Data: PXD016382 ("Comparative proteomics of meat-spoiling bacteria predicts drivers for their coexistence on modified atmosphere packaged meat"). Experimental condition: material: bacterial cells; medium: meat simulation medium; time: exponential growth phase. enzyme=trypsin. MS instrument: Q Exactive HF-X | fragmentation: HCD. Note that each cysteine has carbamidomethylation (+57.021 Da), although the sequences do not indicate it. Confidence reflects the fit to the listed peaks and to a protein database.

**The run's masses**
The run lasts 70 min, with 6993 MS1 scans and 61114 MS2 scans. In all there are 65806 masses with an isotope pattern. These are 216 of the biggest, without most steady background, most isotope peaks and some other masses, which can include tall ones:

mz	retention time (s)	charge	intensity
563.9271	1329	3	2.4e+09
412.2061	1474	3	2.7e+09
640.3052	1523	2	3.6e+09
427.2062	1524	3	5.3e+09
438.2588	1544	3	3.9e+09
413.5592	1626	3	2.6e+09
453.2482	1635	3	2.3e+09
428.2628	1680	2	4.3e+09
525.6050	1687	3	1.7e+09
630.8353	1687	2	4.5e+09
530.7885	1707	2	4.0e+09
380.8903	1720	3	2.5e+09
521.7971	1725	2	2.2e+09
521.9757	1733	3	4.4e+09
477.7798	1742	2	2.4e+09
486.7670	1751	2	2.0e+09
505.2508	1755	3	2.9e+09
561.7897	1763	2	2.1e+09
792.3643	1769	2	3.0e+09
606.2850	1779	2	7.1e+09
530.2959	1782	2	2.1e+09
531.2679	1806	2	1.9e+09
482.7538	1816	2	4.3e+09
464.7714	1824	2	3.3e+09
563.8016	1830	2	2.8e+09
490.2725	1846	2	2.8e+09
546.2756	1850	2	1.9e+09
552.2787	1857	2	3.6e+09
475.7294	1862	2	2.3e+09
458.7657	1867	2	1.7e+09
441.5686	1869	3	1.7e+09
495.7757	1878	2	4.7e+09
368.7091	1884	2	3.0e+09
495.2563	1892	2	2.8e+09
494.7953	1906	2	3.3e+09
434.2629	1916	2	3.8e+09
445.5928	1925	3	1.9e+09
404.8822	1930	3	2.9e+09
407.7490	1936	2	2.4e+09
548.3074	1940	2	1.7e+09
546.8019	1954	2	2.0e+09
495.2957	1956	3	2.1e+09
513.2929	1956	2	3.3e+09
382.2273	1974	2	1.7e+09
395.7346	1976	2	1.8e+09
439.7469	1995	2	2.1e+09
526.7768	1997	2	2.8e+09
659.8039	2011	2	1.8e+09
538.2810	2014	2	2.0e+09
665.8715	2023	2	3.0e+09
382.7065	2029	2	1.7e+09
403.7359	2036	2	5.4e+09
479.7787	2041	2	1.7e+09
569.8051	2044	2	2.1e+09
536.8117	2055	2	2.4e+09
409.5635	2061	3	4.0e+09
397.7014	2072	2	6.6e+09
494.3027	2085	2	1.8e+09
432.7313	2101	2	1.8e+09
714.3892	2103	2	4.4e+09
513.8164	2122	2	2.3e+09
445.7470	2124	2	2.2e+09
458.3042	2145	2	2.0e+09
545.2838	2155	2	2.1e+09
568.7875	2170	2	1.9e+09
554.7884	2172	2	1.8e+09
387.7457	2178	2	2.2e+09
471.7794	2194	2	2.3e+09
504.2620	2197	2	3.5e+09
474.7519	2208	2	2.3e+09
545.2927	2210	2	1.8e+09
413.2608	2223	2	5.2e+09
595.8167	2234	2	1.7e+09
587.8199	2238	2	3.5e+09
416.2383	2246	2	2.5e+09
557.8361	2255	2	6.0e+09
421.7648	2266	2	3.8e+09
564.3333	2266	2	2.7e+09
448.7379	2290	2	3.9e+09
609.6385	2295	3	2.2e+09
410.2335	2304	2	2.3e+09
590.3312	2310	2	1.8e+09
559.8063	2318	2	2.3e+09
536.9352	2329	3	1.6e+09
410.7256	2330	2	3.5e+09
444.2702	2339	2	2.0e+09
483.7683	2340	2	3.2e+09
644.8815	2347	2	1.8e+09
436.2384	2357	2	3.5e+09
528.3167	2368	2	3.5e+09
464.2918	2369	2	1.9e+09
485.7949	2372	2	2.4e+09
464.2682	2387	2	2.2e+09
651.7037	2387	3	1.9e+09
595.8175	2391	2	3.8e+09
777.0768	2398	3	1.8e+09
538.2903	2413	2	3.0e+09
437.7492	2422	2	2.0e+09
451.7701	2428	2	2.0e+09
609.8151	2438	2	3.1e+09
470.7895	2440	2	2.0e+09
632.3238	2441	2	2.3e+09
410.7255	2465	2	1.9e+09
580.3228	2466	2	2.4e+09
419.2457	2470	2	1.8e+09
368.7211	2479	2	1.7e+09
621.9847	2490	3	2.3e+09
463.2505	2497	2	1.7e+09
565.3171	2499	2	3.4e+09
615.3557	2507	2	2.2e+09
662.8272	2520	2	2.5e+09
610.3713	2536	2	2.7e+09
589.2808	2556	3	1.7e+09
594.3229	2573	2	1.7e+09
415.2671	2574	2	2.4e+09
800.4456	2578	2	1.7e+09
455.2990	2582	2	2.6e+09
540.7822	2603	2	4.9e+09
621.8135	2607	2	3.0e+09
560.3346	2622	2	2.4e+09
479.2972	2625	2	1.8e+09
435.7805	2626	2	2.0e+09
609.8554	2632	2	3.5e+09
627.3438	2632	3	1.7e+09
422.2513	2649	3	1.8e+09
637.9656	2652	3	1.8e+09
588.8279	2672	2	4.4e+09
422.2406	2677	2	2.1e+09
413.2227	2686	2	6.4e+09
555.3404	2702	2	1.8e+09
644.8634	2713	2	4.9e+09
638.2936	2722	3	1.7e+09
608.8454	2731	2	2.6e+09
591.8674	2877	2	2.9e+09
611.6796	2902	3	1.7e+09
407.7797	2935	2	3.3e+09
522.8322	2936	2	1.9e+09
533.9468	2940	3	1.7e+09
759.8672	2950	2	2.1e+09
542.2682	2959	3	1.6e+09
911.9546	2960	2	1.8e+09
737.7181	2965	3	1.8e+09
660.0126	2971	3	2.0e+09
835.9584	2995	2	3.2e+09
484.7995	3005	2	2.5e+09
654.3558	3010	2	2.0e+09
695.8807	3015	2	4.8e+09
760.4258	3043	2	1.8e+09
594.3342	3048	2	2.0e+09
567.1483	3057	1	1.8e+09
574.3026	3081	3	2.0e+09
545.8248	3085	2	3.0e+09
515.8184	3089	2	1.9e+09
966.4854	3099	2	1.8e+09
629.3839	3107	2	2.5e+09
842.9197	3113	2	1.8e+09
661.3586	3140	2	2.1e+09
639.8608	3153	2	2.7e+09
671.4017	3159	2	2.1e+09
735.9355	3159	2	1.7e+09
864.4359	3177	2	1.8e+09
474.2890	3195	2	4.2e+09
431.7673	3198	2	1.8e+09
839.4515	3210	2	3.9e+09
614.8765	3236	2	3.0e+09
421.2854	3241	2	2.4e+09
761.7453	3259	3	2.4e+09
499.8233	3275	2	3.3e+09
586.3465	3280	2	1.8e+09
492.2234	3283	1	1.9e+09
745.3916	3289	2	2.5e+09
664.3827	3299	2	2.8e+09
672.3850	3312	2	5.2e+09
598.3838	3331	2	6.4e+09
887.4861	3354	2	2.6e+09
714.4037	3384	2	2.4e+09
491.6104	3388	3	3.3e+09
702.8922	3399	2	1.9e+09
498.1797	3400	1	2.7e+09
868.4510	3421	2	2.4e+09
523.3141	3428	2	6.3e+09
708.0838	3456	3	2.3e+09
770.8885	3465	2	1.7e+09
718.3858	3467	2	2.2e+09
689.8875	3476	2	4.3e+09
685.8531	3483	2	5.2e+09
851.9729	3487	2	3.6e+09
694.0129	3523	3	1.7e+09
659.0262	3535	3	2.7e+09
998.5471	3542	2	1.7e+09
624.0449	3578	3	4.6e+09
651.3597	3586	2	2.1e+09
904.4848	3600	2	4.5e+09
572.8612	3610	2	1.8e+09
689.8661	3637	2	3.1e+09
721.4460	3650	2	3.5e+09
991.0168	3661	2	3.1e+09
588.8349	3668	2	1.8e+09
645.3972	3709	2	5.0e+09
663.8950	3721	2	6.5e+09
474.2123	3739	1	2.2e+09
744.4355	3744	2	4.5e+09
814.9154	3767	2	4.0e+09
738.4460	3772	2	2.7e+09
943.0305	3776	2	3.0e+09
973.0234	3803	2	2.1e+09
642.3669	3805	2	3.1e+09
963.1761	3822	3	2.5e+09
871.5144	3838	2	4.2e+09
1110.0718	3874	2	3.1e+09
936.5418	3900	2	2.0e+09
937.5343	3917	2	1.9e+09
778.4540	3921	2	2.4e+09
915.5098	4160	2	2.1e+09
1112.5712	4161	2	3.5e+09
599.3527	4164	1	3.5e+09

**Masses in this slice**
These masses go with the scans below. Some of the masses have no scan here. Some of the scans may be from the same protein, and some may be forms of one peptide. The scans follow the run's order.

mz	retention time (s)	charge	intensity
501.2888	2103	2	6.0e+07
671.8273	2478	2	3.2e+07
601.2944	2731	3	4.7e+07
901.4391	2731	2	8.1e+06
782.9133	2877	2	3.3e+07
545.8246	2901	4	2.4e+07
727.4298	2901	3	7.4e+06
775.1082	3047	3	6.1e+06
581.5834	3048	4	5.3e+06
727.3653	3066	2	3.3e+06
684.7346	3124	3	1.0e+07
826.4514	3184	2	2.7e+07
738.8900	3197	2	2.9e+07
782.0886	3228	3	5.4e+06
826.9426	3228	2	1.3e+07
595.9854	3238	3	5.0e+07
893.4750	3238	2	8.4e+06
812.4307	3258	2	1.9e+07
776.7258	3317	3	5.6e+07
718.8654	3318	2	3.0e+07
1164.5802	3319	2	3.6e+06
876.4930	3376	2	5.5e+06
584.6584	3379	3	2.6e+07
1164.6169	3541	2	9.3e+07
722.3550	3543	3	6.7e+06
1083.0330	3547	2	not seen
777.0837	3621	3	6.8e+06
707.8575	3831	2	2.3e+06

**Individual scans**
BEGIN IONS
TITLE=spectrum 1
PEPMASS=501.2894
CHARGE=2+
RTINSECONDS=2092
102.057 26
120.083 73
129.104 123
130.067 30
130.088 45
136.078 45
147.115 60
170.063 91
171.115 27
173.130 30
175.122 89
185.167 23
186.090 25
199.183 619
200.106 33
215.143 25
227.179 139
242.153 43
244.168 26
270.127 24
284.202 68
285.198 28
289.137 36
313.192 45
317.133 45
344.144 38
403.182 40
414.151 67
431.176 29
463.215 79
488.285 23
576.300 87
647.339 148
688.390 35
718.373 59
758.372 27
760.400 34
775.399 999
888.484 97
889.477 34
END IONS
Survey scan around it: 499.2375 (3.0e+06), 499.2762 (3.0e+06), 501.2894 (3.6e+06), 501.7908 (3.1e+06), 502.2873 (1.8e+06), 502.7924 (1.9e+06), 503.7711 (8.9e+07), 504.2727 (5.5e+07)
Call: IIGAAIQCR
Estimated probability: 99%
Close rivals: none
Source protein: Pyruvate carboxylase (CKN69_11185, A0A7Z8CXJ8)
Marked peaks: {"int IG": 171.115, "y1": 175.122, "a2": 199.183, "int GAA": 200.106, "b2": 227.179, "int IQ": 242.153, "b3": 284.202, "int AIQ": 313.192, "y3": 463.215, "y4": 576.300, "y5": 647.339, "y6": 718.373, "y7-NH3": 758.372, "y7": 775.399, "y8": 888.484}

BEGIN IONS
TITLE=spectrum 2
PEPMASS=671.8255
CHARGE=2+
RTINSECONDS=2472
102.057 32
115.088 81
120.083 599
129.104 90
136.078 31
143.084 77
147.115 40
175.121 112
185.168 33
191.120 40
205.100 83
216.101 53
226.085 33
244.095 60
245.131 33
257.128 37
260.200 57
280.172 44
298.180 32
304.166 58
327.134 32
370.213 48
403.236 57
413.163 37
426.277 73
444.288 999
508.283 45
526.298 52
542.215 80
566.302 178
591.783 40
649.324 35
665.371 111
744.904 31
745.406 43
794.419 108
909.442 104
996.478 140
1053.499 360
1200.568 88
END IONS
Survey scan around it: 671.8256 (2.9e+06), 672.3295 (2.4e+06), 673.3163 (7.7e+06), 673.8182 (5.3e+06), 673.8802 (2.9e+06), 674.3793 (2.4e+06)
Call: AAFGSDEVYVER
Estimated probability: 99%
Close rivals: none
Source protein: Pyruvate carboxylase (CKN69_11185, A0A7Z8CXJ8)
Marked peaks: {"E immonium": 102.057, "a2": 115.088, "F immonium": 120.083, "Y immonium": 136.078, "b2": 143.084, "y1": 175.121, "int FG": 205.100, "y2": 304.166, "y3": 403.236, "y4": 566.302, "y10-H2O 2+": 591.783, "y5": 665.371, "y6": 794.419, "y7": 909.442, "y8": 996.478, "y9": 1053.499, "y10": 1200.568}

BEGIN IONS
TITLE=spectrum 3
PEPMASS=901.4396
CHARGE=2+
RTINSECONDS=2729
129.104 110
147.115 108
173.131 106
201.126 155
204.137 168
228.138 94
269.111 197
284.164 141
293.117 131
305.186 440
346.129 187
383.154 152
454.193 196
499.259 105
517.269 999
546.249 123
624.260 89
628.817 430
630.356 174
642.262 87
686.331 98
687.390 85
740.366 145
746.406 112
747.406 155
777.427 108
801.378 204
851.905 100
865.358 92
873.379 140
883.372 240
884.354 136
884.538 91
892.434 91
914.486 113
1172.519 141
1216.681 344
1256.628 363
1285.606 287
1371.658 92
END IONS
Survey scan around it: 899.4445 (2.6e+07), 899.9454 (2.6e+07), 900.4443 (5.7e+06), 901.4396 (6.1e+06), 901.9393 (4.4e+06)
Call: VTTEDPMNHFLPDTGK
Estimated probability: 99%
Close rivals: none
Source protein: Pyruvate carboxylase (CKN69_11185, A0A7Z8CXJ8)
Marked peaks: {"y1-H2O": 129.104, "y1": 147.115, "a2": 173.131, "b2": 201.126, "y2": 204.137, "b3-H2O": 284.164, "y3": 305.186, "int TED": 346.129, "int MNH": 383.154, "y5-H2O": 499.259, "y5": 517.269, "b5": 546.249, "y11 2+": 628.817, "y6": 630.356, "y12 2+": 686.331, "int PMNHFL": 740.366, "y7": 777.427, "y14 2+": 801.378, "y15 2+": 851.905, "precursor-H2O 2+": 892.434, "y8": 914.486, "b10": 1172.519, "y11": 1256.628, "b11": 1285.606, "y12": 1371.658}

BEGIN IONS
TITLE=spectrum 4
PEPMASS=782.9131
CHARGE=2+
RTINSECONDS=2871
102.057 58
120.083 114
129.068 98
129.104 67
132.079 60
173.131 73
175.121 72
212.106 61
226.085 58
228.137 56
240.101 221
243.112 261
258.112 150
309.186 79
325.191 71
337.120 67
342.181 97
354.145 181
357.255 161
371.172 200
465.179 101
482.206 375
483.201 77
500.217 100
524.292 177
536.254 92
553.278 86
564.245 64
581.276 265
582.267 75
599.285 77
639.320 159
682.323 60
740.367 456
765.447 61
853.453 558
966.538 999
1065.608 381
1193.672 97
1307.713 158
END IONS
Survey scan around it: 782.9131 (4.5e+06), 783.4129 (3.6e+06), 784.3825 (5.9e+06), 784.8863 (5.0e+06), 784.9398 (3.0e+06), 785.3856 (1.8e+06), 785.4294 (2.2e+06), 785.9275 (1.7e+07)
Call: EQNQVLLTDTTFR
Estimated probability: 99%
Close rivals: none
Source protein: Pyruvate carboxylase (CKN69_11185, A0A7Z8CXJ8)
Marked peaks: {"a1": 102.057, "F immonium": 120.083, "y1": 175.121, "int QV": 228.137, "b2-H2O": 240.101, "int QN": 243.112, "b2": 258.112, "int NQV": 342.181, "b3-H2O": 354.145, "int QNQ": 371.172, "b4-H2O": 482.206, "b4": 500.217, "y4": 524.292, "b5-H2O": 581.276, "b5": 599.285, "y5": 639.320, "y6": 740.367, "y7": 853.453, "y8": 966.538, "y9": 1065.608, "y10": 1193.672, "y11": 1307.713}

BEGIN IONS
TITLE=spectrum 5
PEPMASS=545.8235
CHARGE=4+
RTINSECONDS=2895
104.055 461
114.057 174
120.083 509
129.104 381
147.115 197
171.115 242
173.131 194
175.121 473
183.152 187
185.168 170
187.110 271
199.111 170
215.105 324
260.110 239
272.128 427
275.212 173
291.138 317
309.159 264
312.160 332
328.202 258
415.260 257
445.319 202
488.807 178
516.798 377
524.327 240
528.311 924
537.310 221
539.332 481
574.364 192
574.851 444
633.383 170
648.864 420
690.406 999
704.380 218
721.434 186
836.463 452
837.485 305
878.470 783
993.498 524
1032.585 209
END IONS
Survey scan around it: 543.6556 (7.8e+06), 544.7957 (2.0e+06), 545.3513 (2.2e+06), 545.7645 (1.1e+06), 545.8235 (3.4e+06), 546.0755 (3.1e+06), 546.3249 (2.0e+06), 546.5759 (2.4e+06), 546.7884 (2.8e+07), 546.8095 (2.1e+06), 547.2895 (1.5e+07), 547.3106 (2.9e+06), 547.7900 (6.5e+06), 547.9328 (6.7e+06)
Call: TPITVRPGALAAPVDFEAVKK
Estimated probability: 90%
Close rivals: none
Source protein: Pyruvate carboxylase (CKN69_11185, A0A7Z8CXJ8)
Marked peaks: {"F immonium": 120.083, "y1-H2O": 129.104, "y1": 147.115, "a2": 171.115, "b2": 199.111, "y2": 275.212, "int PVD": 312.160, "y4": 445.319, "y9 2+": 516.798, "b11 2+": 539.332, "y5": 574.364, "b12 2+": 574.851, "y6": 721.434, "y7": 836.463, "y9": 1032.585}

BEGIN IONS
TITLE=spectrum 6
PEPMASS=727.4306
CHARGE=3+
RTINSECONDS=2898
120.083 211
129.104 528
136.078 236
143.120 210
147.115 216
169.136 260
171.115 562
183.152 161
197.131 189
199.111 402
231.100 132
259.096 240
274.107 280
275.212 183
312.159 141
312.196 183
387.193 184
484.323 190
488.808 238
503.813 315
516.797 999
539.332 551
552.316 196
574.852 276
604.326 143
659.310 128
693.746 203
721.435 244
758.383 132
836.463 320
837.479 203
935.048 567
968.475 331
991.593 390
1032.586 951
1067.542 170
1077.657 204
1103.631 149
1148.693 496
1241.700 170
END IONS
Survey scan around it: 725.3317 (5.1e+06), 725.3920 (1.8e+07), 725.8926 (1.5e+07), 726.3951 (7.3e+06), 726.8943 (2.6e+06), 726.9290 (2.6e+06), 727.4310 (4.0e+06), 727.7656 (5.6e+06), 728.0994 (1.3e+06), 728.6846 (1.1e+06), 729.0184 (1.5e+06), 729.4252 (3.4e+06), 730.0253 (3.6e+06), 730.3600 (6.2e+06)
Same neutral mass as scan 5, at another charge and at about the same time. Shared peaks include that scan's b11 2+, b12 2+, y1, y2, y6, y7, y9 and y9 2+.
Call: TPITVRPGALAAPVDFEAVKK
Estimated probability: 90%
Close rivals: none
Source protein: Pyruvate carboxylase (CKN69_11185, A0A7Z8CXJ8)
Marked peaks: {"F immonium": 120.083, "y1-H2O": 129.104, "y1": 147.115, "int PV-CO": 169.136, "a2": 171.115, "int PV": 197.131, "b2": 199.111, "y2": 275.212, "int PVD": 312.159, "b3": 312.196, "b10 2+": 503.813, "y9 2+": 516.797, "b11 2+": 539.332, "y10 2+": 552.316, "b12 2+": 574.852, "int PVDFEA": 659.310, "y20 3+": 693.746, "y6": 721.435, "y7": 836.463, "y18 2+": 935.048, "y19 2+": 991.593, "y9": 1032.586, "b11": 1077.657, "y10": 1103.631, "b12": 1148.693}

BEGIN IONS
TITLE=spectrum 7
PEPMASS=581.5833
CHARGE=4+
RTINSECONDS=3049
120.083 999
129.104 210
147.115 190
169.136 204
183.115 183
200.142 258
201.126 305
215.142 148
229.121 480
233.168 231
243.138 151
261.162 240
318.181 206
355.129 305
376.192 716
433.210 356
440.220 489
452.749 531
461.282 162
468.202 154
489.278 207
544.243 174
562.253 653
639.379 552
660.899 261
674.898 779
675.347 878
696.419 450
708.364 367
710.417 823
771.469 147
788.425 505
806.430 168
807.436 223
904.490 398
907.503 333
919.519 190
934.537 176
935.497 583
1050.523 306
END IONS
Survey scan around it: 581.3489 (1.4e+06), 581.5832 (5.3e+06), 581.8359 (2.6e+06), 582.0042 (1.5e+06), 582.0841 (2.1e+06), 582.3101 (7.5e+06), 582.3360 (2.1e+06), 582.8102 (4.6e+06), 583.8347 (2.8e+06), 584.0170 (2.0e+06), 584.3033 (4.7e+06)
Call: DRTPITVRPGALAAPVDFEAVK
Estimated probability: 90%
Close rivals: none
Source protein: Pyruvate carboxylase (CKN69_11185, A0A7Z8CXJ8)
Marked peaks: {"F immonium": 120.083, "y1-H2O": 129.104, "y1": 147.115, "y8 2+": 452.749, "b12 2+": 639.379, "b13 2+": 674.898, "y6": 708.364, "b14 2+": 710.417, "y7": 807.436, "y8": 904.490}

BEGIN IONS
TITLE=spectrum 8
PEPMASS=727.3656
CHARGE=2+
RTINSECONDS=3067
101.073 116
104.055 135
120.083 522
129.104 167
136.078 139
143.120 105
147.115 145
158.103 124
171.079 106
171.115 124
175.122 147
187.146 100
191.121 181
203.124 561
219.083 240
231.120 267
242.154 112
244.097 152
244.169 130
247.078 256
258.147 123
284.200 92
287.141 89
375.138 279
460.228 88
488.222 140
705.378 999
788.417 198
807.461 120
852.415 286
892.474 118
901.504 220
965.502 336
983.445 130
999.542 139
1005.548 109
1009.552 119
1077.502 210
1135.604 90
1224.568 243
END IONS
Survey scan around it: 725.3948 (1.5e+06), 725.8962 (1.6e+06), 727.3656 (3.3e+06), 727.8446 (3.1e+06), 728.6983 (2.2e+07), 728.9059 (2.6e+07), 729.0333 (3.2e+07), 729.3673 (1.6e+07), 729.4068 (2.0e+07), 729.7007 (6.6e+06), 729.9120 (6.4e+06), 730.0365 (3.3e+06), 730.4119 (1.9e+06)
Call: DMAGLLM[Oxidation]PQAAYR isolated at M+1
Estimated probability: 99%
Close rivals: none
Source protein: Pyruvate carboxylase (CKN69_11185, A0A7Z8CXJ8)
Marked peaks: {"Q immonium": 101.073, "M immonium": 104.055, "Y immonium": 136.078, "y1": 175.122, "a2": 219.083, "int AGL": 242.154, "b2": 247.078, "int GLL": 284.200, "b4": 375.138, "a5": 460.228, "b5": 488.222, "y6": 705.378, "y7-CH4SO": 788.417, "y7": 852.415, "y8-CH4SO": 901.504, "y8": 965.502, "y10": 1135.604}

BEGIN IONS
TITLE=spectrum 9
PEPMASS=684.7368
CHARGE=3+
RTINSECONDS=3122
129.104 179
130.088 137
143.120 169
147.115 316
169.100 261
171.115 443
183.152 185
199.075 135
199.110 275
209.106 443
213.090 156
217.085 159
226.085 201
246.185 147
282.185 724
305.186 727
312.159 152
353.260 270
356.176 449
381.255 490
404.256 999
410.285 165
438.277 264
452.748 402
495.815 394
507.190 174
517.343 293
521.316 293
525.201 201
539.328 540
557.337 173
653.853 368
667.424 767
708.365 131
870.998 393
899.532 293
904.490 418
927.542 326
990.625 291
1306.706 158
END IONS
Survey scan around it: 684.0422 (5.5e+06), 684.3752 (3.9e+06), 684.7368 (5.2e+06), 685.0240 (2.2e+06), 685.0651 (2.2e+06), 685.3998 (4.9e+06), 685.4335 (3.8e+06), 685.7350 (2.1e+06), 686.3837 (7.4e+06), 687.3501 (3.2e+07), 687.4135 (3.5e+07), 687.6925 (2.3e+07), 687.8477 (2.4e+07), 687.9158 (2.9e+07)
Relative to scan 5, this peptide measures about 128.08 Da lighter. Shared peaks include scan 5's b2, b11 2+ and y1. Moved by the same mass, divided by the ion's charge: that scan's y9 to 904.490 (y8 here), y9 2+ to 452.748 (y8 2+ here).
Call: TPITVRPGALAAPVDFEAVK
Estimated probability: 90%
Close rivals: none
Source protein: Pyruvate carboxylase (CKN69_11185, A0A7Z8CXJ8)
Marked peaks: {"y1-H2O": 129.104, "y1-NH3": 130.088, "y1": 147.115, "a2": 171.115, "b2": 199.110, "y2": 246.185, "int PVD": 312.159, "y8 2+": 452.748, "b11 2+": 539.328, "y6": 708.365, "y17 2+": 870.998, "y8": 904.490, "y18 2+": 927.542}

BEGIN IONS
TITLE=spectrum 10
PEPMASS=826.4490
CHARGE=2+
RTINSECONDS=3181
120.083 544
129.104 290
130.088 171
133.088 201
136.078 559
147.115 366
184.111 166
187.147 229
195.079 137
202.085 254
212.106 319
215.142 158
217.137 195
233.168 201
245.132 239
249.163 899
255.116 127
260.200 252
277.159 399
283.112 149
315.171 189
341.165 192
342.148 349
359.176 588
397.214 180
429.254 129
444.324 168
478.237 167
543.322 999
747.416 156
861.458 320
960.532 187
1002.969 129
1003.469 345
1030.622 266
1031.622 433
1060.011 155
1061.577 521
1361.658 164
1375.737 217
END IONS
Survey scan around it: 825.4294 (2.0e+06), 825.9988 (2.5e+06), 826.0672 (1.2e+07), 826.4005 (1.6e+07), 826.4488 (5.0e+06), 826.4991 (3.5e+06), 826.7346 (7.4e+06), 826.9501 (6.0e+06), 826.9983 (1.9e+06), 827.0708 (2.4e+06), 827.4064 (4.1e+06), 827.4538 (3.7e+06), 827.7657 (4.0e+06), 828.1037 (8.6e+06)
Call: YISNITVNGFPGIEK
Estimated probability: 98%
Close rivals: none
Source protein: Pyruvate carboxylase (CKN69_11185, A0A7Z8CXJ8)
Marked peaks: {"F immonium": 120.083, "y1-H2O": 129.104, "y1-NH3": 130.088, "Y immonium": 136.078, "y1": 147.115, "int IT-CO": 187.147, "int SN": 202.085, "int IT": 215.142, "int FP-CO": 217.137, "int FP": 245.132, "a2": 249.163, "b2": 277.159, "int ISN": 315.171, "int GFPG": 359.176, "int PGIE": 397.214, "b4": 478.237, "y5": 543.322, "y7": 747.416, "y8": 861.458, "y9": 960.532, "y10": 1061.577, "y13": 1375.737}

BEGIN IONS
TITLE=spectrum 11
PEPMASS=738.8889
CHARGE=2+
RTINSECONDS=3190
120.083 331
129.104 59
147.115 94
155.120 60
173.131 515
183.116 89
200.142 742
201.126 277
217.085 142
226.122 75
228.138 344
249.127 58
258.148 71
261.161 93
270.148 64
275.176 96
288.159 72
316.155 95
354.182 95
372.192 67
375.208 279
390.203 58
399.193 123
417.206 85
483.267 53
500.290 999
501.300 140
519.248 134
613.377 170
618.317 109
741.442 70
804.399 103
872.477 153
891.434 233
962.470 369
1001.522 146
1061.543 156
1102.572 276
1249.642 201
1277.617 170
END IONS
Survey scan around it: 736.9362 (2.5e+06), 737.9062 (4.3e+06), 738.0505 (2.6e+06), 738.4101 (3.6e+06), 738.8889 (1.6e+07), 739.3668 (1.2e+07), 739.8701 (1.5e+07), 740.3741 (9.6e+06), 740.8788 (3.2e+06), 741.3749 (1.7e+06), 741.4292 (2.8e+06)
Call: NLFTEMQLPQQK
Estimated probability: 99%
Close rivals: none
Source protein: Pyruvate carboxylase (CKN69_11185, A0A7Z8CXJ8)
Marked peaks: {"F immonium": 120.083, "y1-H2O": 129.104, "y1": 147.115, "a2": 200.142, "int PQ": 226.122, "b2": 228.138, "int FT": 249.127, "y2-NH3": 258.148, "y2": 275.176, "int PQQ": 354.182, "b3": 375.208, "y4-NH3": 483.267, "y4": 500.290, "y5": 613.377, "y6": 741.442, "y7": 872.477, "y8": 1001.522, "y9": 1102.572, "y10": 1249.642}
Apparently also in the isolation window: SLSEVASWVEENK, 2+, precursor 739.37. Ions: b2 201.126, y2 261.161, b3 288.159, y3 390.203, b4 417.206, y4 519.248, y5 618.317, y6 804.399, y7 891.434, y8 962.470, y9 1061.543, y11 1277.617

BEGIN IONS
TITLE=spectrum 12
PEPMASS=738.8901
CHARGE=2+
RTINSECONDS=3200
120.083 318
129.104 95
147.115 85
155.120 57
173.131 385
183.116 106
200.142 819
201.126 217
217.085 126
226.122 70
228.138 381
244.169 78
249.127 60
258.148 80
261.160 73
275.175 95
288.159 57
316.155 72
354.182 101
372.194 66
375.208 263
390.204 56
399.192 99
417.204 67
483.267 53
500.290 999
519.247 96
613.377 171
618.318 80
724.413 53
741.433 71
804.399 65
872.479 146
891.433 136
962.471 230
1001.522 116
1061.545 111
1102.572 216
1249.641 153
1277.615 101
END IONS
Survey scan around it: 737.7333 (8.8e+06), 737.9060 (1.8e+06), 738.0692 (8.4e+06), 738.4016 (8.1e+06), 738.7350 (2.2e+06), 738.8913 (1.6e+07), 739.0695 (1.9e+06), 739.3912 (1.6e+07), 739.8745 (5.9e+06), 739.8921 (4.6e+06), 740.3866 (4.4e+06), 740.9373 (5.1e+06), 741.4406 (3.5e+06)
The same precursor as scan 11 and at about the same time. The peaks in common include that scan's y2, y4, y5, y6, y7, y8, y9 and y10.
Call: NLFTEMQLPQQK
Estimated probability: 99%
Close rivals: none
Source protein: Pyruvate carboxylase (CKN69_11185, A0A7Z8CXJ8)
Marked peaks: {"F immonium": 120.083, "y1-H2O": 129.104, "y1": 147.115, "a2": 200.142, "int PQ": 226.122, "b2": 228.138, "int FT": 249.127, "y2-NH3": 258.148, "y2": 275.175, "int PQQ": 354.182, "b3": 375.208, "y4-NH3": 483.267, "y4": 500.290, "y5": 613.377, "y6-NH3": 724.413, "y6": 741.433, "y7": 872.479, "y8": 1001.522, "y9": 1102.572, "y10": 1249.641}
Apparently also in the isolation window: SLSEVASWVEENK, 2+, precursor 739.37. Ions: b2 201.126, y2 261.160, b3 288.159, y3 390.204, b4 417.204, y4 519.247, y5 618.318, y6 804.399, y7 891.433, y8 962.471, y9 1061.545, y11 1277.615

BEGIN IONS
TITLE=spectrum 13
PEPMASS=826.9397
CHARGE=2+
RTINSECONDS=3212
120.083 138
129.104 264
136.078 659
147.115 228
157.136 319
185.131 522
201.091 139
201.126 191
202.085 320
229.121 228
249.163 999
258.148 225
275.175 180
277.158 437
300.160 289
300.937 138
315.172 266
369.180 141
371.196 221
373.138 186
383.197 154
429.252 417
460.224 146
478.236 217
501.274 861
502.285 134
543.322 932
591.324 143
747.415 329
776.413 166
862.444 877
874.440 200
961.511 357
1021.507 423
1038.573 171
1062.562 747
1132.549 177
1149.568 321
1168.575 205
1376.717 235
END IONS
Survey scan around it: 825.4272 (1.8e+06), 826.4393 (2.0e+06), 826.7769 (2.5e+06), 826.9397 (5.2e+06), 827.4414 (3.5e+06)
Compared with scan 10, the neutral mass is about 0.98 Da heavier. Shared peaks include scan 10's b2, b4, y1, y5 and y7. Moved by the same mass: scan 10's y8 to 862.444, y9 to 961.511, y10 to 1062.562, y13 to 1376.717.
Call: YISNITVN[Deamidated]GFPGIEK
Estimated probability: 99%
Close rivals: none
Source protein: Pyruvate carboxylase (CKN69_11185, A0A7Z8CXJ8)
Marked peaks: {"F immonium": 120.083, "y1-H2O": 129.104, "Y immonium": 136.078, "y1": 147.115, "int IS": 201.126, "int SN": 202.085, "a2": 249.163, "y2-H2O": 258.148, "b2": 277.158, "int GIE": 300.160, "int ISN": 315.172, "b4-H2O": 460.224, "b4": 478.236, "y5": 543.322, "b5": 591.324, "y7": 747.415, "y8": 862.444, "y9": 961.511, "y10": 1062.562, "y13": 1376.717}

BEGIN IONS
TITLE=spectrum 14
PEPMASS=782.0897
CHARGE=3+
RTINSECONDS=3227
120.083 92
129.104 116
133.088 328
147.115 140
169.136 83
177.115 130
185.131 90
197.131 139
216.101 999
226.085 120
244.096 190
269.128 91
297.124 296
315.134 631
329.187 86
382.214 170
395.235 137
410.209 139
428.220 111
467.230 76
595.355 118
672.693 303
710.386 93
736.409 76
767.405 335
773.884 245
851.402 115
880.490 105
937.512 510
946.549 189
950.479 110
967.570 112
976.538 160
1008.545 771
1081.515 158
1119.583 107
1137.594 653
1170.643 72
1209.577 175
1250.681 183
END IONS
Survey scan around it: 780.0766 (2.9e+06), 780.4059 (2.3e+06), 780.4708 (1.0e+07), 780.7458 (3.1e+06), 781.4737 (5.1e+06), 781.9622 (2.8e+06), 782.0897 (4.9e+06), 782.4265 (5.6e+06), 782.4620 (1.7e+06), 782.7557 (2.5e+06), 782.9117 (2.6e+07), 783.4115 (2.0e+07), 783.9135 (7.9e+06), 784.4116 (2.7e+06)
Call: TNIPFM[Oxidation]QNVISHPIFLSGNAK
Estimated probability: 90%
Close rivals: none
Source protein: Pyruvate carboxylase (CKN69_11185, A0A7Z8CXJ8)
Marked peaks: {"F immonium": 120.083, "y1-H2O": 129.104, "y1": 147.115, "b2": 216.101, "b3": 329.187, "y18 3+": 672.693, "y7": 736.409, "y9": 946.549, "y18-CH4SO 2+": 976.538, "y18 2+": 1008.545, "y11": 1170.643}
Apparently also in the isolation window: ENAIEAGLGDSITFK, 2+, precursor 782.91. Ions: b2 244.096, b3 315.134, y3 395.235, b4 428.220, y5 595.355, y6 710.386, y7 767.405, y8 880.490, y9 937.512, y11 1137.594, y12 1250.681

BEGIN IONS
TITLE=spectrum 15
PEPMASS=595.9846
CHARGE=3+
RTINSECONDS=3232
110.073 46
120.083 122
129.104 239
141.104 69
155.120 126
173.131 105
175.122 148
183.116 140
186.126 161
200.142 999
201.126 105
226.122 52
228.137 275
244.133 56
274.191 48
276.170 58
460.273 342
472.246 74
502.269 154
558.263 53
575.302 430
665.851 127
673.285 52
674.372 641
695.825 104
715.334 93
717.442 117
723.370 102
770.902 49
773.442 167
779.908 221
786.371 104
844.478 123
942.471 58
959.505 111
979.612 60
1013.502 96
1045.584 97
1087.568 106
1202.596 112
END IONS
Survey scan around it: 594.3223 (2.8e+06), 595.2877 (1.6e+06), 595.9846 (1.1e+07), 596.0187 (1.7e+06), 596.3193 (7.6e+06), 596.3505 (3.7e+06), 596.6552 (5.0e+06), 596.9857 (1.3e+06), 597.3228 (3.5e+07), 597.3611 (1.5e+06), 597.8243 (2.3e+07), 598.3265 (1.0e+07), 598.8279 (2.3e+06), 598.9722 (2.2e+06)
Call: NILDKDGADAVVDWVR
Estimated probability: 99%
Close rivals: none
Source protein: Pyruvate carboxylase (CKN69_11185, A0A7Z8CXJ8)
Marked peaks: {"y1": 175.122, "a2": 200.142, "b2": 228.137, "int DK": 244.133, "y2": 274.191, "y3": 460.273, "int LDKD": 472.246, "y4": 575.302, "y12 2+": 665.851, "y5": 674.372, "y13 2+": 723.370, "y14-H2O 2+": 770.902, "y6": 773.442, "y14 2+": 779.908, "y7": 844.478, "b9": 942.471, "y8": 959.505, "b10": 1013.502, "y10": 1087.568, "y11": 1202.596}

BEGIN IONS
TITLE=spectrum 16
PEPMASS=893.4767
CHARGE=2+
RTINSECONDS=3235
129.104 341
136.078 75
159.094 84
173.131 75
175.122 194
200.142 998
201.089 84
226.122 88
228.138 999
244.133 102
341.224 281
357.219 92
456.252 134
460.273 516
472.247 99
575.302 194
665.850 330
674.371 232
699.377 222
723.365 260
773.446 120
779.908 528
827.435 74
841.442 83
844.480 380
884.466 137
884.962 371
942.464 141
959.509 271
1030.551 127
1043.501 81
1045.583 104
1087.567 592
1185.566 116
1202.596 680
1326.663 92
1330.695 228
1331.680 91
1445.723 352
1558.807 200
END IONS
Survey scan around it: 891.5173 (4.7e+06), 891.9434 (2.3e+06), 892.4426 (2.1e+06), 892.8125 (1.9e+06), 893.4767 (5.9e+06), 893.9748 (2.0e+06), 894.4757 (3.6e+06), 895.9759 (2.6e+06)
The same neutral mass as scan 15, at another charge and at about the same time. The peaks in common include scan 15's y6, y7, y8, y10, y11, y12 2+, y13 2+ and y14 2+.
Call: NILDKDGADAVVDWVR
Estimated probability: 99%
Close rivals: none
Source protein: Pyruvate carboxylase (CKN69_11185, A0A7Z8CXJ8)
Marked peaks: {"W immonium": 159.094, "y1": 175.122, "a2": 200.142, "b2": 228.138, "int DK": 244.133, "b3": 341.224, "int LDK": 357.219, "b4": 456.252, "y3": 460.273, "int LDKD": 472.247, "y4": 575.302, "y12 2+": 665.850, "y5": 674.371, "b6": 699.377, "y13 2+": 723.365, "y6": 773.446, "y14 2+": 779.908, "b8": 827.435, "y7": 844.480, "precursor-H2O 2+": 884.466, "precursor-NH3 2+": 884.962, "b9": 942.464, "y8": 959.509, "y9": 1030.551, "y10": 1087.567, "y11-NH3": 1185.566, "y11": 1202.596, "b13": 1326.663, "y12": 1330.695, "y13": 1445.723, "y14": 1558.807}

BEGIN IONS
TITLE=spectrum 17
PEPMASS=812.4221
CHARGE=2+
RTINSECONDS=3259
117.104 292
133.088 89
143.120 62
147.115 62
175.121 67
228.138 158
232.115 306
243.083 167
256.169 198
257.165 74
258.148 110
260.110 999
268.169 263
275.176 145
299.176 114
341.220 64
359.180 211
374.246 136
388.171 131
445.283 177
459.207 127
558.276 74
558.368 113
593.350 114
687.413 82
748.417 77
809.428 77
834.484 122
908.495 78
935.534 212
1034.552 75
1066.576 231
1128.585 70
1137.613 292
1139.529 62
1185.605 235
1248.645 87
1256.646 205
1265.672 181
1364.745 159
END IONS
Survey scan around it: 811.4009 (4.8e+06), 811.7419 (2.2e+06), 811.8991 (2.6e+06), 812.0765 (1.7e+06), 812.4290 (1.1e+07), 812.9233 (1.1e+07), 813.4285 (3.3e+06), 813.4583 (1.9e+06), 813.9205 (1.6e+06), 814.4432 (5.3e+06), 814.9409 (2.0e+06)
Call: VCVQAMTFELAVQK
Estimated probability: 90%
Close rivals: none
Source protein: Pyruvate carboxylase (CKN69_11185, A0A7Z8CXJ8)
Marked peaks: {"y1": 147.115, "int VQ": 228.138, "a2": 232.115, "y2-H2O": 257.165, "y2-NH3": 258.148, "b2": 260.110, "y2": 275.176, "int VQA": 299.176, "b3": 359.180, "y3": 374.246, "int CVQ": 388.171, "y4": 445.283, "int CVQA": 459.207, "b5": 558.276, "y5": 558.368, "y6": 687.413, "y7": 834.484, "y8": 935.534, "y9": 1066.576, "y10": 1137.613, "y11-NH3": 1248.645, "y11": 1265.672, "y12": 1364.745}
Apparently also in the isolation window: VGVIAGGYVTDGFITR, 2+, precursor 812.95. Ions: y1 175.121, b3 256.169, y5 593.350, y7 809.428, y8 908.495, y10 1128.585, y11 1185.605, y12 1256.646

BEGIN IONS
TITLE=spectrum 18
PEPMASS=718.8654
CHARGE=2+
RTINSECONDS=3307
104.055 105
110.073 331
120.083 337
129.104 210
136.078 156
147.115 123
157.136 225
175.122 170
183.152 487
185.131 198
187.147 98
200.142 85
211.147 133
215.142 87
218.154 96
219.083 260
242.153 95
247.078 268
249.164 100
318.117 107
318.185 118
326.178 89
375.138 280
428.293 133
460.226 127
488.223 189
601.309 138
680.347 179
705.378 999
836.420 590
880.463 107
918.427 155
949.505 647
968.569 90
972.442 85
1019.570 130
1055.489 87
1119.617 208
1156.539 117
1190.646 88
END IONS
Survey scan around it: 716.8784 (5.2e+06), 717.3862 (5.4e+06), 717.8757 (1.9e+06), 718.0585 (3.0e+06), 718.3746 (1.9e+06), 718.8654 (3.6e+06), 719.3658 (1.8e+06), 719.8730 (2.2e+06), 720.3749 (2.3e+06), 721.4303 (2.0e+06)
Call: DMAGLLMPQAAYR
Estimated probability: 99%
Close rivals: none
Source protein: Pyruvate carboxylase (CKN69_11185, A0A7Z8CXJ8)
Marked peaks: {"M immonium": 104.055, "Y immonium": 136.078, "y1": 175.122, "a2": 219.083, "int AGL": 242.153, "b2": 247.078, "b3": 318.117, "b4": 375.138, "a5": 460.226, "b5": 488.223, "b6": 601.309, "y6": 705.378, "y7": 836.420, "y8": 949.505, "y10": 1119.617, "y11": 1190.646}

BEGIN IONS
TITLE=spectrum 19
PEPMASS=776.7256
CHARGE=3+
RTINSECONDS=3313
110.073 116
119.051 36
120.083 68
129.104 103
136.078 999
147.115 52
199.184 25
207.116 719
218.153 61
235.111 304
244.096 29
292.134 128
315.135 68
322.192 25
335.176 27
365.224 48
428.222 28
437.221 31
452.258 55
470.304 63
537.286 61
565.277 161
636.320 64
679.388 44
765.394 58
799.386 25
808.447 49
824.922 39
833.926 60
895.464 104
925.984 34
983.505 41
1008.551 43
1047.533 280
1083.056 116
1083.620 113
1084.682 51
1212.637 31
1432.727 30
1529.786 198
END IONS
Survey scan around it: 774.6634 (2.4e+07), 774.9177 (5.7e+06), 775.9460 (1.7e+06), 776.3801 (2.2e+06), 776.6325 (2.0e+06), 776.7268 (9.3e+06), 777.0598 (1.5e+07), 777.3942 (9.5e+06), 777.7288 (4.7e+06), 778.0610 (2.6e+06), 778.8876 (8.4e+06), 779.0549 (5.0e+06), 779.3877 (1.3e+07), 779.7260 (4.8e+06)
Call: YAGADAIHPGYGFLSENLSFAK
Estimated probability: 99%
Close rivals: none
Source protein: Pyruvate carboxylase (CKN69_11185, A0A7Z8CXJ8)
Marked peaks: {"H immonium": 110.073, "F immonium": 120.083, "y1-H2O": 129.104, "Y immonium": 136.078, "y1": 147.115, "a2": 207.116, "y2": 218.153, "b2": 235.111, "int EN": 244.096, "b3": 292.134, "int AGAD": 315.135, "int AIH": 322.192, "y3": 365.224, "int DAIH": 437.221, "y4": 452.258, "y6": 679.388, "y14 2+": 765.394, "b8": 799.386, "y15-H2O 2+": 824.922, "y15 2+": 833.926, "y8": 895.464, "y17 2+": 925.984, "y18 2+": 983.505, "y9": 1008.551, "y20 2+": 1047.533, "y21 2+": 1083.056, "y11": 1212.637, "y13": 1432.727, "y14": 1529.786}

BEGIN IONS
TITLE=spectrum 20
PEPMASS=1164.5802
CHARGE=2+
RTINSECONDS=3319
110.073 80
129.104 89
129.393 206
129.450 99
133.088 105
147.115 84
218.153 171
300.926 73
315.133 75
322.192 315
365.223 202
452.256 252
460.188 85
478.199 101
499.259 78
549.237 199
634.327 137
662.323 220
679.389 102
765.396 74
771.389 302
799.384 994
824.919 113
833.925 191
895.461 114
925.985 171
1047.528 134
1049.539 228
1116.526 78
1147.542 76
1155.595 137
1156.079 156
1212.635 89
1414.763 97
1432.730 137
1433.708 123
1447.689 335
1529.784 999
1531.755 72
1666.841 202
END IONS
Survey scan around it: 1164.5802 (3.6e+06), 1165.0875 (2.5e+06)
Same neutral mass as scan 19, in a different charge state and at about the same time. The peaks in common include that scan's y8, y11, y13, y14, y14 2+, y15 2+, y17 2+ and y20 2+.
Call: YAGADAIHPGYGFLSENLSFAK
Estimated probability: 99%
Close rivals: none
Source protein: Pyruvate carboxylase (CKN69_11185, A0A7Z8CXJ8)
Marked peaks: {"H immonium": 110.073, "y1-H2O": 129.104, "y1": 147.115, "y2": 218.153, "int AGAD": 315.133, "int AIH": 322.192, "y3": 365.223, "y4": 452.256, "b5-H2O": 460.188, "b5": 478.199, "b6": 549.237, "a7": 634.327, "b7": 662.323, "y6": 679.389, "y14 2+": 765.396, "a8": 771.389, "b8": 799.384, "y15-H2O 2+": 824.919, "y15 2+": 833.925, "y8": 895.461, "y17 2+": 925.985, "y20 2+": 1047.528, "b11": 1116.526, "precursor-NH3 2+": 1156.079, "y11": 1212.635, "y13": 1432.730, "b14": 1433.708, "y14": 1529.784, "y15": 1666.841}

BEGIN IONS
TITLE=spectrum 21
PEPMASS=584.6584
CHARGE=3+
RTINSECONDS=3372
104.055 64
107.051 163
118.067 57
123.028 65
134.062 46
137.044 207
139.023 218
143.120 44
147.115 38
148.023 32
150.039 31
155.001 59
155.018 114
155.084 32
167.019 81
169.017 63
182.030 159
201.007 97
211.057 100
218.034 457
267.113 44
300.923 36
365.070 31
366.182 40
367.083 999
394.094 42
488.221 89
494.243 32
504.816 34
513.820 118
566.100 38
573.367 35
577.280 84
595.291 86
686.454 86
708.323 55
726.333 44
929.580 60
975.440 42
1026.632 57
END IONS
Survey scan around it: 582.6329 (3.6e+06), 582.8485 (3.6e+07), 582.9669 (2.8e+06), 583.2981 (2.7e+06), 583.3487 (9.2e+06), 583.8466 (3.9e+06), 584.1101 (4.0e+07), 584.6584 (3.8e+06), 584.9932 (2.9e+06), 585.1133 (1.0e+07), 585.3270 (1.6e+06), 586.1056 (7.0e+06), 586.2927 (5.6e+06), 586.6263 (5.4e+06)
Call: EHVGATMPGSVLDVLVK
Estimated probability: 99%
Close rivals: none
Source protein: Pyruvate carboxylase (CKN69_11185, A0A7Z8CXJ8)
Marked peaks: {"M immonium": 104.055, "b2 2+": 134.062, "y1": 147.115, "b2": 267.113, "b3": 366.182, "b5": 494.243, "y10-H2O 2+": 504.816, "y10 2+": 513.820, "y5": 573.367, "b6-H2O": 577.280, "b6": 595.291, "y6": 686.454, "b7-H2O": 708.323, "b7": 726.333, "y9": 929.580, "y10": 1026.632}

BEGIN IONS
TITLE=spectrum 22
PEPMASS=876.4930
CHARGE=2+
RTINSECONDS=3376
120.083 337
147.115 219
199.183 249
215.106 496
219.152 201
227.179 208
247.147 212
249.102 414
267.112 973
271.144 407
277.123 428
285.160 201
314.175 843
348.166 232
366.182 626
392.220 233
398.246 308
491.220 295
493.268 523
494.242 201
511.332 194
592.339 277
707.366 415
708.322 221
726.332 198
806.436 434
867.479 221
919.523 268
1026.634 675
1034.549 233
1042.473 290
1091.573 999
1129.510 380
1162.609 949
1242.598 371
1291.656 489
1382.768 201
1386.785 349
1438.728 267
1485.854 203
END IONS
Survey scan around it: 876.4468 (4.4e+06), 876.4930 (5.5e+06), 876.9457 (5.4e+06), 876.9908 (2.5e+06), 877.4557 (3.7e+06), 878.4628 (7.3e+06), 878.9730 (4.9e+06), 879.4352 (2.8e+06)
Same neutral mass as scan 21, at another charge and at about the same time. Recurring here: that scan's b2, b3, b5, b7, y1 and y10.
Call: EHVGATMPGSVLDVLVK
Estimated probability: 90%
Close rivals: none
Source protein: Pyruvate carboxylase (CKN69_11185, A0A7Z8CXJ8)
Marked peaks: {"y1": 147.115, "b2-H2O": 249.102, "b2": 267.112, "b3": 366.182, "b5": 494.242, "b7-H2O": 708.322, "b7": 726.332, "precursor-H2O 2+": 867.479, "y10": 1026.634, "y14": 1386.785, "y15": 1485.854}
Apparently also in the isolation window: VDVFEAGDIVDVTGTSK, 2+, precursor 876.45. Ions: b2 215.106, b3 314.175, y4 392.220, y5 493.268, y6 592.339, y7 707.366, y8 806.436, y9 919.523, y10 1034.549, y11 1091.573, y12 1162.609, y13 1291.656, y14 1438.728

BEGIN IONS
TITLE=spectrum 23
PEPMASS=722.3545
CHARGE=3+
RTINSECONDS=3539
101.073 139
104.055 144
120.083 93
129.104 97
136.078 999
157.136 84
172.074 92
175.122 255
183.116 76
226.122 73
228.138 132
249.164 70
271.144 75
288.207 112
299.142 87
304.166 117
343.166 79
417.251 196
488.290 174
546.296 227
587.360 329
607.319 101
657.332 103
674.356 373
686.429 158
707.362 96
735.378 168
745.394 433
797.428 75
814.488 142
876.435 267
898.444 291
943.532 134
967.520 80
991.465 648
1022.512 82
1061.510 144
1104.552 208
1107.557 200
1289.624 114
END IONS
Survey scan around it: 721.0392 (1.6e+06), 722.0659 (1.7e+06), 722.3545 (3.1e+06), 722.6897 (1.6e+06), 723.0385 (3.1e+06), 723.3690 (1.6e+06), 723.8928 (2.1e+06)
Call: DKYTVQYYIDMAQELER
Estimated probability: 99%
Close rivals: none
Source protein: Pyruvate carboxylase (CKN69_11185, A0A7Z8CXJ8)
Marked peaks: {"Q immonium": 101.073, "M immonium": 104.055, "Y immonium": 136.078, "y1": 175.122, "b2-H2O": 226.122, "int VQ": 228.138, "y2": 304.166, "y3": 417.251, "y4": 546.296, "b5": 607.319, "y5-NH3": 657.332, "y5": 674.356, "b6": 735.378, "y6": 745.394, "y7": 876.435, "b7": 898.444, "y8": 991.465, "b8": 1061.510, "y9": 1104.552, "b10": 1289.624}

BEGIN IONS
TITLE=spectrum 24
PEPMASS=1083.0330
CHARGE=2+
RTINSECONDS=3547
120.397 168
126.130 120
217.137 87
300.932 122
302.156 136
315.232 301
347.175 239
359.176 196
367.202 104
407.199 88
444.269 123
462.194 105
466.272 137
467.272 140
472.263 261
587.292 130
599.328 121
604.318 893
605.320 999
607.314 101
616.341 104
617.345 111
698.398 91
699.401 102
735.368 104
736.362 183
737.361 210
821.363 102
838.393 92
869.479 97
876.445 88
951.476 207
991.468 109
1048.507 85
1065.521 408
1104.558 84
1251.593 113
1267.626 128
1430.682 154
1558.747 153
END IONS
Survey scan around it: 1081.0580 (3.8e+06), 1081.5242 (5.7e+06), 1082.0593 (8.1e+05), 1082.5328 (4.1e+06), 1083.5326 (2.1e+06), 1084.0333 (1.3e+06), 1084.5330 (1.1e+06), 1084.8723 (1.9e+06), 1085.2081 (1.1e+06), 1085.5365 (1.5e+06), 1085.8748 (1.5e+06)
The same neutral mass as scan 23, at another charge and at about the same time. Recurring here: scan 23's b5, b6, y7, y8 and y9.
Call: DKYTVQYYIDMAQELER
Estimated probability: 90%
Close rivals: none
Source protein: Pyruvate carboxylase (CKN69_11185, A0A7Z8CXJ8)
Marked peaks: {"b3": 407.199, "b5": 607.314, "b6": 735.368, "y7": 876.445, "y8": 991.468, "y9": 1104.558, "y10": 1267.626, "y11": 1430.682, "y12": 1558.747}

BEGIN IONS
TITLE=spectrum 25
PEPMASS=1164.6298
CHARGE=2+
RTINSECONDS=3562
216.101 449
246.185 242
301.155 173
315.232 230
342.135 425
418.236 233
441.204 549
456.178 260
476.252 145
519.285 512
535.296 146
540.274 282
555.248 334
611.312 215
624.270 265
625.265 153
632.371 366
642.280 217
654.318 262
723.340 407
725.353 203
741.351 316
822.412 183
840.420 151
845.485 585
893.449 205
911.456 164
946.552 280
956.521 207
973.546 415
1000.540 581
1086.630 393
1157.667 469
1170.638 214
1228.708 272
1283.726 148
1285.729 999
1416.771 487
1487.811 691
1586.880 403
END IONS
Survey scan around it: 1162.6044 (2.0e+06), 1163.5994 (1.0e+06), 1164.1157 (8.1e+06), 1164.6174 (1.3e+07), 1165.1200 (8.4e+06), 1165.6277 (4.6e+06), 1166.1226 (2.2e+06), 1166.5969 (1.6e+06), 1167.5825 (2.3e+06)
Compared with scan 14, the neutral mass is about 16.00 Da lighter. Recurring here: that scan's b2, y9 and y11. Shifted by that mass, divided by the ion's charge: that scan's y18 2+ to 1000.540.
Call: TNIPFMQNVISHPIFLSGNAK
Estimated probability: 90%
Close rivals: none
Source protein: Pyruvate carboxylase (CKN69_11185, A0A7Z8CXJ8)
Marked peaks: {"b2": 216.101, "y5": 476.252, "y9": 946.552, "y18 2+": 1000.540, "y11": 1170.638, "y12": 1283.726}

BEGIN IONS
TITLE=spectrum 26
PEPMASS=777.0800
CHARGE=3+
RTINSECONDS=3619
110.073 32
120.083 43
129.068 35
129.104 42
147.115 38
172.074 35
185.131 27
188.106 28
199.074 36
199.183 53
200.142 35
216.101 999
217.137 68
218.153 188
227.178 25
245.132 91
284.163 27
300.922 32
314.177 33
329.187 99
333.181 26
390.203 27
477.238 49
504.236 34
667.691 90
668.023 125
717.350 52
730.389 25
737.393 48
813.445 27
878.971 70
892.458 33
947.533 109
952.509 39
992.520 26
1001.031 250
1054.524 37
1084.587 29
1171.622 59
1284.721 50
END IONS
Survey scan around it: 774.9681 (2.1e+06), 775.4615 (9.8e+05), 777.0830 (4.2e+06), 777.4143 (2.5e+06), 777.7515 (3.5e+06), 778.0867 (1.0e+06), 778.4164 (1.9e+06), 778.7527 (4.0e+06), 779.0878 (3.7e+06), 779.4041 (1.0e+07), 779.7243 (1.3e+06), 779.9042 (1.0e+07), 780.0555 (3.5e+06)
Against scan 25, this peptide measures about 0.97 Da heavier. Shared peaks include scan 25's b2. Moved by the same mass, divided by the ion's charge: scan 25's y5 to 477.238, y9 to 947.533, y11 to 1171.622, y12 to 1284.721, y18 2+ to 1001.031.
Call: TNIPFMQNVISHPIFLSGN[Deamidated]AK
Estimated probability: 99%
Close rivals: none
Source protein: Pyruvate carboxylase (CKN69_11185, A0A7Z8CXJ8)
Marked peaks: {"H immonium": 110.073, "F immonium": 120.083, "y1-H2O": 129.104, "y1": 147.115, "a2": 188.106, "b2-NH3": 199.074, "y2-H2O": 200.142, "b2": 216.101, "int PF-CO": 217.137, "y2": 218.153, "int PF": 245.132, "b3": 329.187, "y3": 333.181, "y4": 390.203, "y5": 477.238, "int PFMQ": 504.236, "y18 3+": 667.691, "y18 3+ iso1": 668.023, "int PFMQNV": 717.350, "y7": 737.393, "y15 2+": 813.445, "y16 2+": 878.971, "y9": 947.533, "y17 2+": 952.509, "y18-NH3 2+": 992.520, "y18 2+": 1001.031, "y10": 1084.587, "y11": 1171.622, "y12": 1284.721}

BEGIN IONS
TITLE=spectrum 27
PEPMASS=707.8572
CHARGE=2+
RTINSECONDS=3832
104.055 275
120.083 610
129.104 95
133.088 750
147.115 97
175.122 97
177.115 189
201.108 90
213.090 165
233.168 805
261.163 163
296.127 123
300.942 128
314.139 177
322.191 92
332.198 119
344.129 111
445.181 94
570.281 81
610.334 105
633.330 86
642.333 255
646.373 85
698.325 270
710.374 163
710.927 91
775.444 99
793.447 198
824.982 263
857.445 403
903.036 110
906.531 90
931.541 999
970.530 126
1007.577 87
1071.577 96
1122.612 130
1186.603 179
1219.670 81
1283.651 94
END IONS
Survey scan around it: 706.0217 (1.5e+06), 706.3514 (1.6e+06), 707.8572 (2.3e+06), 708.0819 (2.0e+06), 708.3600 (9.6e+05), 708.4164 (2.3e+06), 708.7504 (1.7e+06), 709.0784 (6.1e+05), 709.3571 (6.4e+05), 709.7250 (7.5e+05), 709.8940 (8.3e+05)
Call: MPDTLFQM[Oxidation]LFR
Estimated probability: 99%
Close rivals: none
Source protein: Pyruvate carboxylase (CKN69_11185, A0A7Z8CXJ8)
Marked peaks: {"M immonium": 104.055, "F immonium": 120.083, "y1": 175.122, "a2": 201.108, "int PDT-H2O": 296.127, "int PDT": 314.139, "y2": 322.191, "b3": 344.129, "b4": 445.181, "y10-CH4SO 2+": 610.334, "y10-H2O 2+": 633.330, "y10 2+": 642.333, "y5-CH4SO": 646.373, "y5": 710.374, "y6-CH4SO": 793.447, "y6": 857.445, "y7-CH4SO": 906.531, "y7": 970.530, "y8-CH4SO": 1007.577, "y8": 1071.577, "y9-CH4SO": 1122.612, "y9": 1186.603, "y10": 1283.651}

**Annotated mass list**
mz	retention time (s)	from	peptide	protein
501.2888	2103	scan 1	IIGAAIQCR	Pyruvate carboxylase (A0A7Z8CXJ8)
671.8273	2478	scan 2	AAFGSDEVYVER	Pyruvate carboxylase (A0A7Z8CXJ8)
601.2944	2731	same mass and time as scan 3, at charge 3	VTTEDPMNHFLPDTGK	Pyruvate carboxylase (A0A7Z8CXJ8)
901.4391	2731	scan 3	VTTEDPMNHFLPDTGK	Pyruvate carboxylase (A0A7Z8CXJ8)
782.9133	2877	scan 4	EQNQVLLTDTTFR	Pyruvate carboxylase (A0A7Z8CXJ8)
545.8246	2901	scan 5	TPITVRPGALAAPVDFEAVKK	Pyruvate carboxylase (A0A7Z8CXJ8)
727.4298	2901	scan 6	TPITVRPGALAAPVDFEAVKK	Pyruvate carboxylase (A0A7Z8CXJ8)
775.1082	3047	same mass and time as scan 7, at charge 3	DRTPITVRPGALAAPVDFEAVK	Pyruvate carboxylase (A0A7Z8CXJ8)
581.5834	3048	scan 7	DRTPITVRPGALAAPVDFEAVK	Pyruvate carboxylase (A0A7Z8CXJ8)
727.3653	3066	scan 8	DMAGLLM[Oxidation]PQAAYR isolated at M+1	Pyruvate carboxylase (A0A7Z8CXJ8)
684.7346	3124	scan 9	TPITVRPGALAAPVDFEAVK	Pyruvate carboxylase (A0A7Z8CXJ8)
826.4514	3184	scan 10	YISNITVNGFPGIEK	Pyruvate carboxylase (A0A7Z8CXJ8)
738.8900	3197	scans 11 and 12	NLFTEMQLPQQK	Pyruvate carboxylase (A0A7Z8CXJ8)
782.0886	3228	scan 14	TNIPFM[Oxidation]QNVISHPIFLSGNAK	Pyruvate carboxylase (A0A7Z8CXJ8)
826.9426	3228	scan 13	YISNITVN[Deamidated]GFPGIEK	Pyruvate carboxylase (A0A7Z8CXJ8)
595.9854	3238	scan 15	NILDKDGADAVVDWVR	Pyruvate carboxylase (A0A7Z8CXJ8)
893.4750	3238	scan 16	NILDKDGADAVVDWVR	Pyruvate carboxylase (A0A7Z8CXJ8)
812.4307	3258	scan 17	VCVQAMTFELAVQK	Pyruvate carboxylase (A0A7Z8CXJ8)
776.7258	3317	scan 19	YAGADAIHPGYGFLSENLSFAK	Pyruvate carboxylase (A0A7Z8CXJ8)
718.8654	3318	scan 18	DMAGLLMPQAAYR	Pyruvate carboxylase (A0A7Z8CXJ8)
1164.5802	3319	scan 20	YAGADAIHPGYGFLSENLSFAK	Pyruvate carboxylase (A0A7Z8CXJ8)
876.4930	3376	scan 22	EHVGATMPGSVLDVLVK	Pyruvate carboxylase (A0A7Z8CXJ8)
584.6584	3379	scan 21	EHVGATMPGSVLDVLVK	Pyruvate carboxylase (A0A7Z8CXJ8)
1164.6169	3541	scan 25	TNIPFMQNVISHPIFLSGNAK	Pyruvate carboxylase (A0A7Z8CXJ8)
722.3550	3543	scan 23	DKYTVQYYIDMAQELER	Pyruvate carboxylase (A0A7Z8CXJ8)
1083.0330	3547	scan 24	DKYTVQYYIDMAQELER	Pyruvate carboxylase (A0A7Z8CXJ8)
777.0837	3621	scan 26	TNIPFMQNVISHPIFLSGN[Deamidated]AK	Pyruvate carboxylase (A0A7Z8CXJ8)
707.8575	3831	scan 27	MPDTLFQM[Oxidation]LFR	Pyruvate carboxylase (A0A7Z8CXJ8)

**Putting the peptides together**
- Scans 1, 2, 3, 4, 5, 6, 7, 8, 9, 10, 11, 12, 13, 14, 15, 16, 17, 18, 19, 20, 21, 22, 23, 24, 25, 26 and 27: 17 peptides of Pyruvate carboxylase (CKN69_11185, A0A7Z8CXJ8). These scans cover residues 72-93, 190-201, 319-330, 334-358, 394-407, 422-442, 468-482, 509-537, 600-610, 682-698, 708-720, 933-955 and 1073-1089 of its 1143 residues.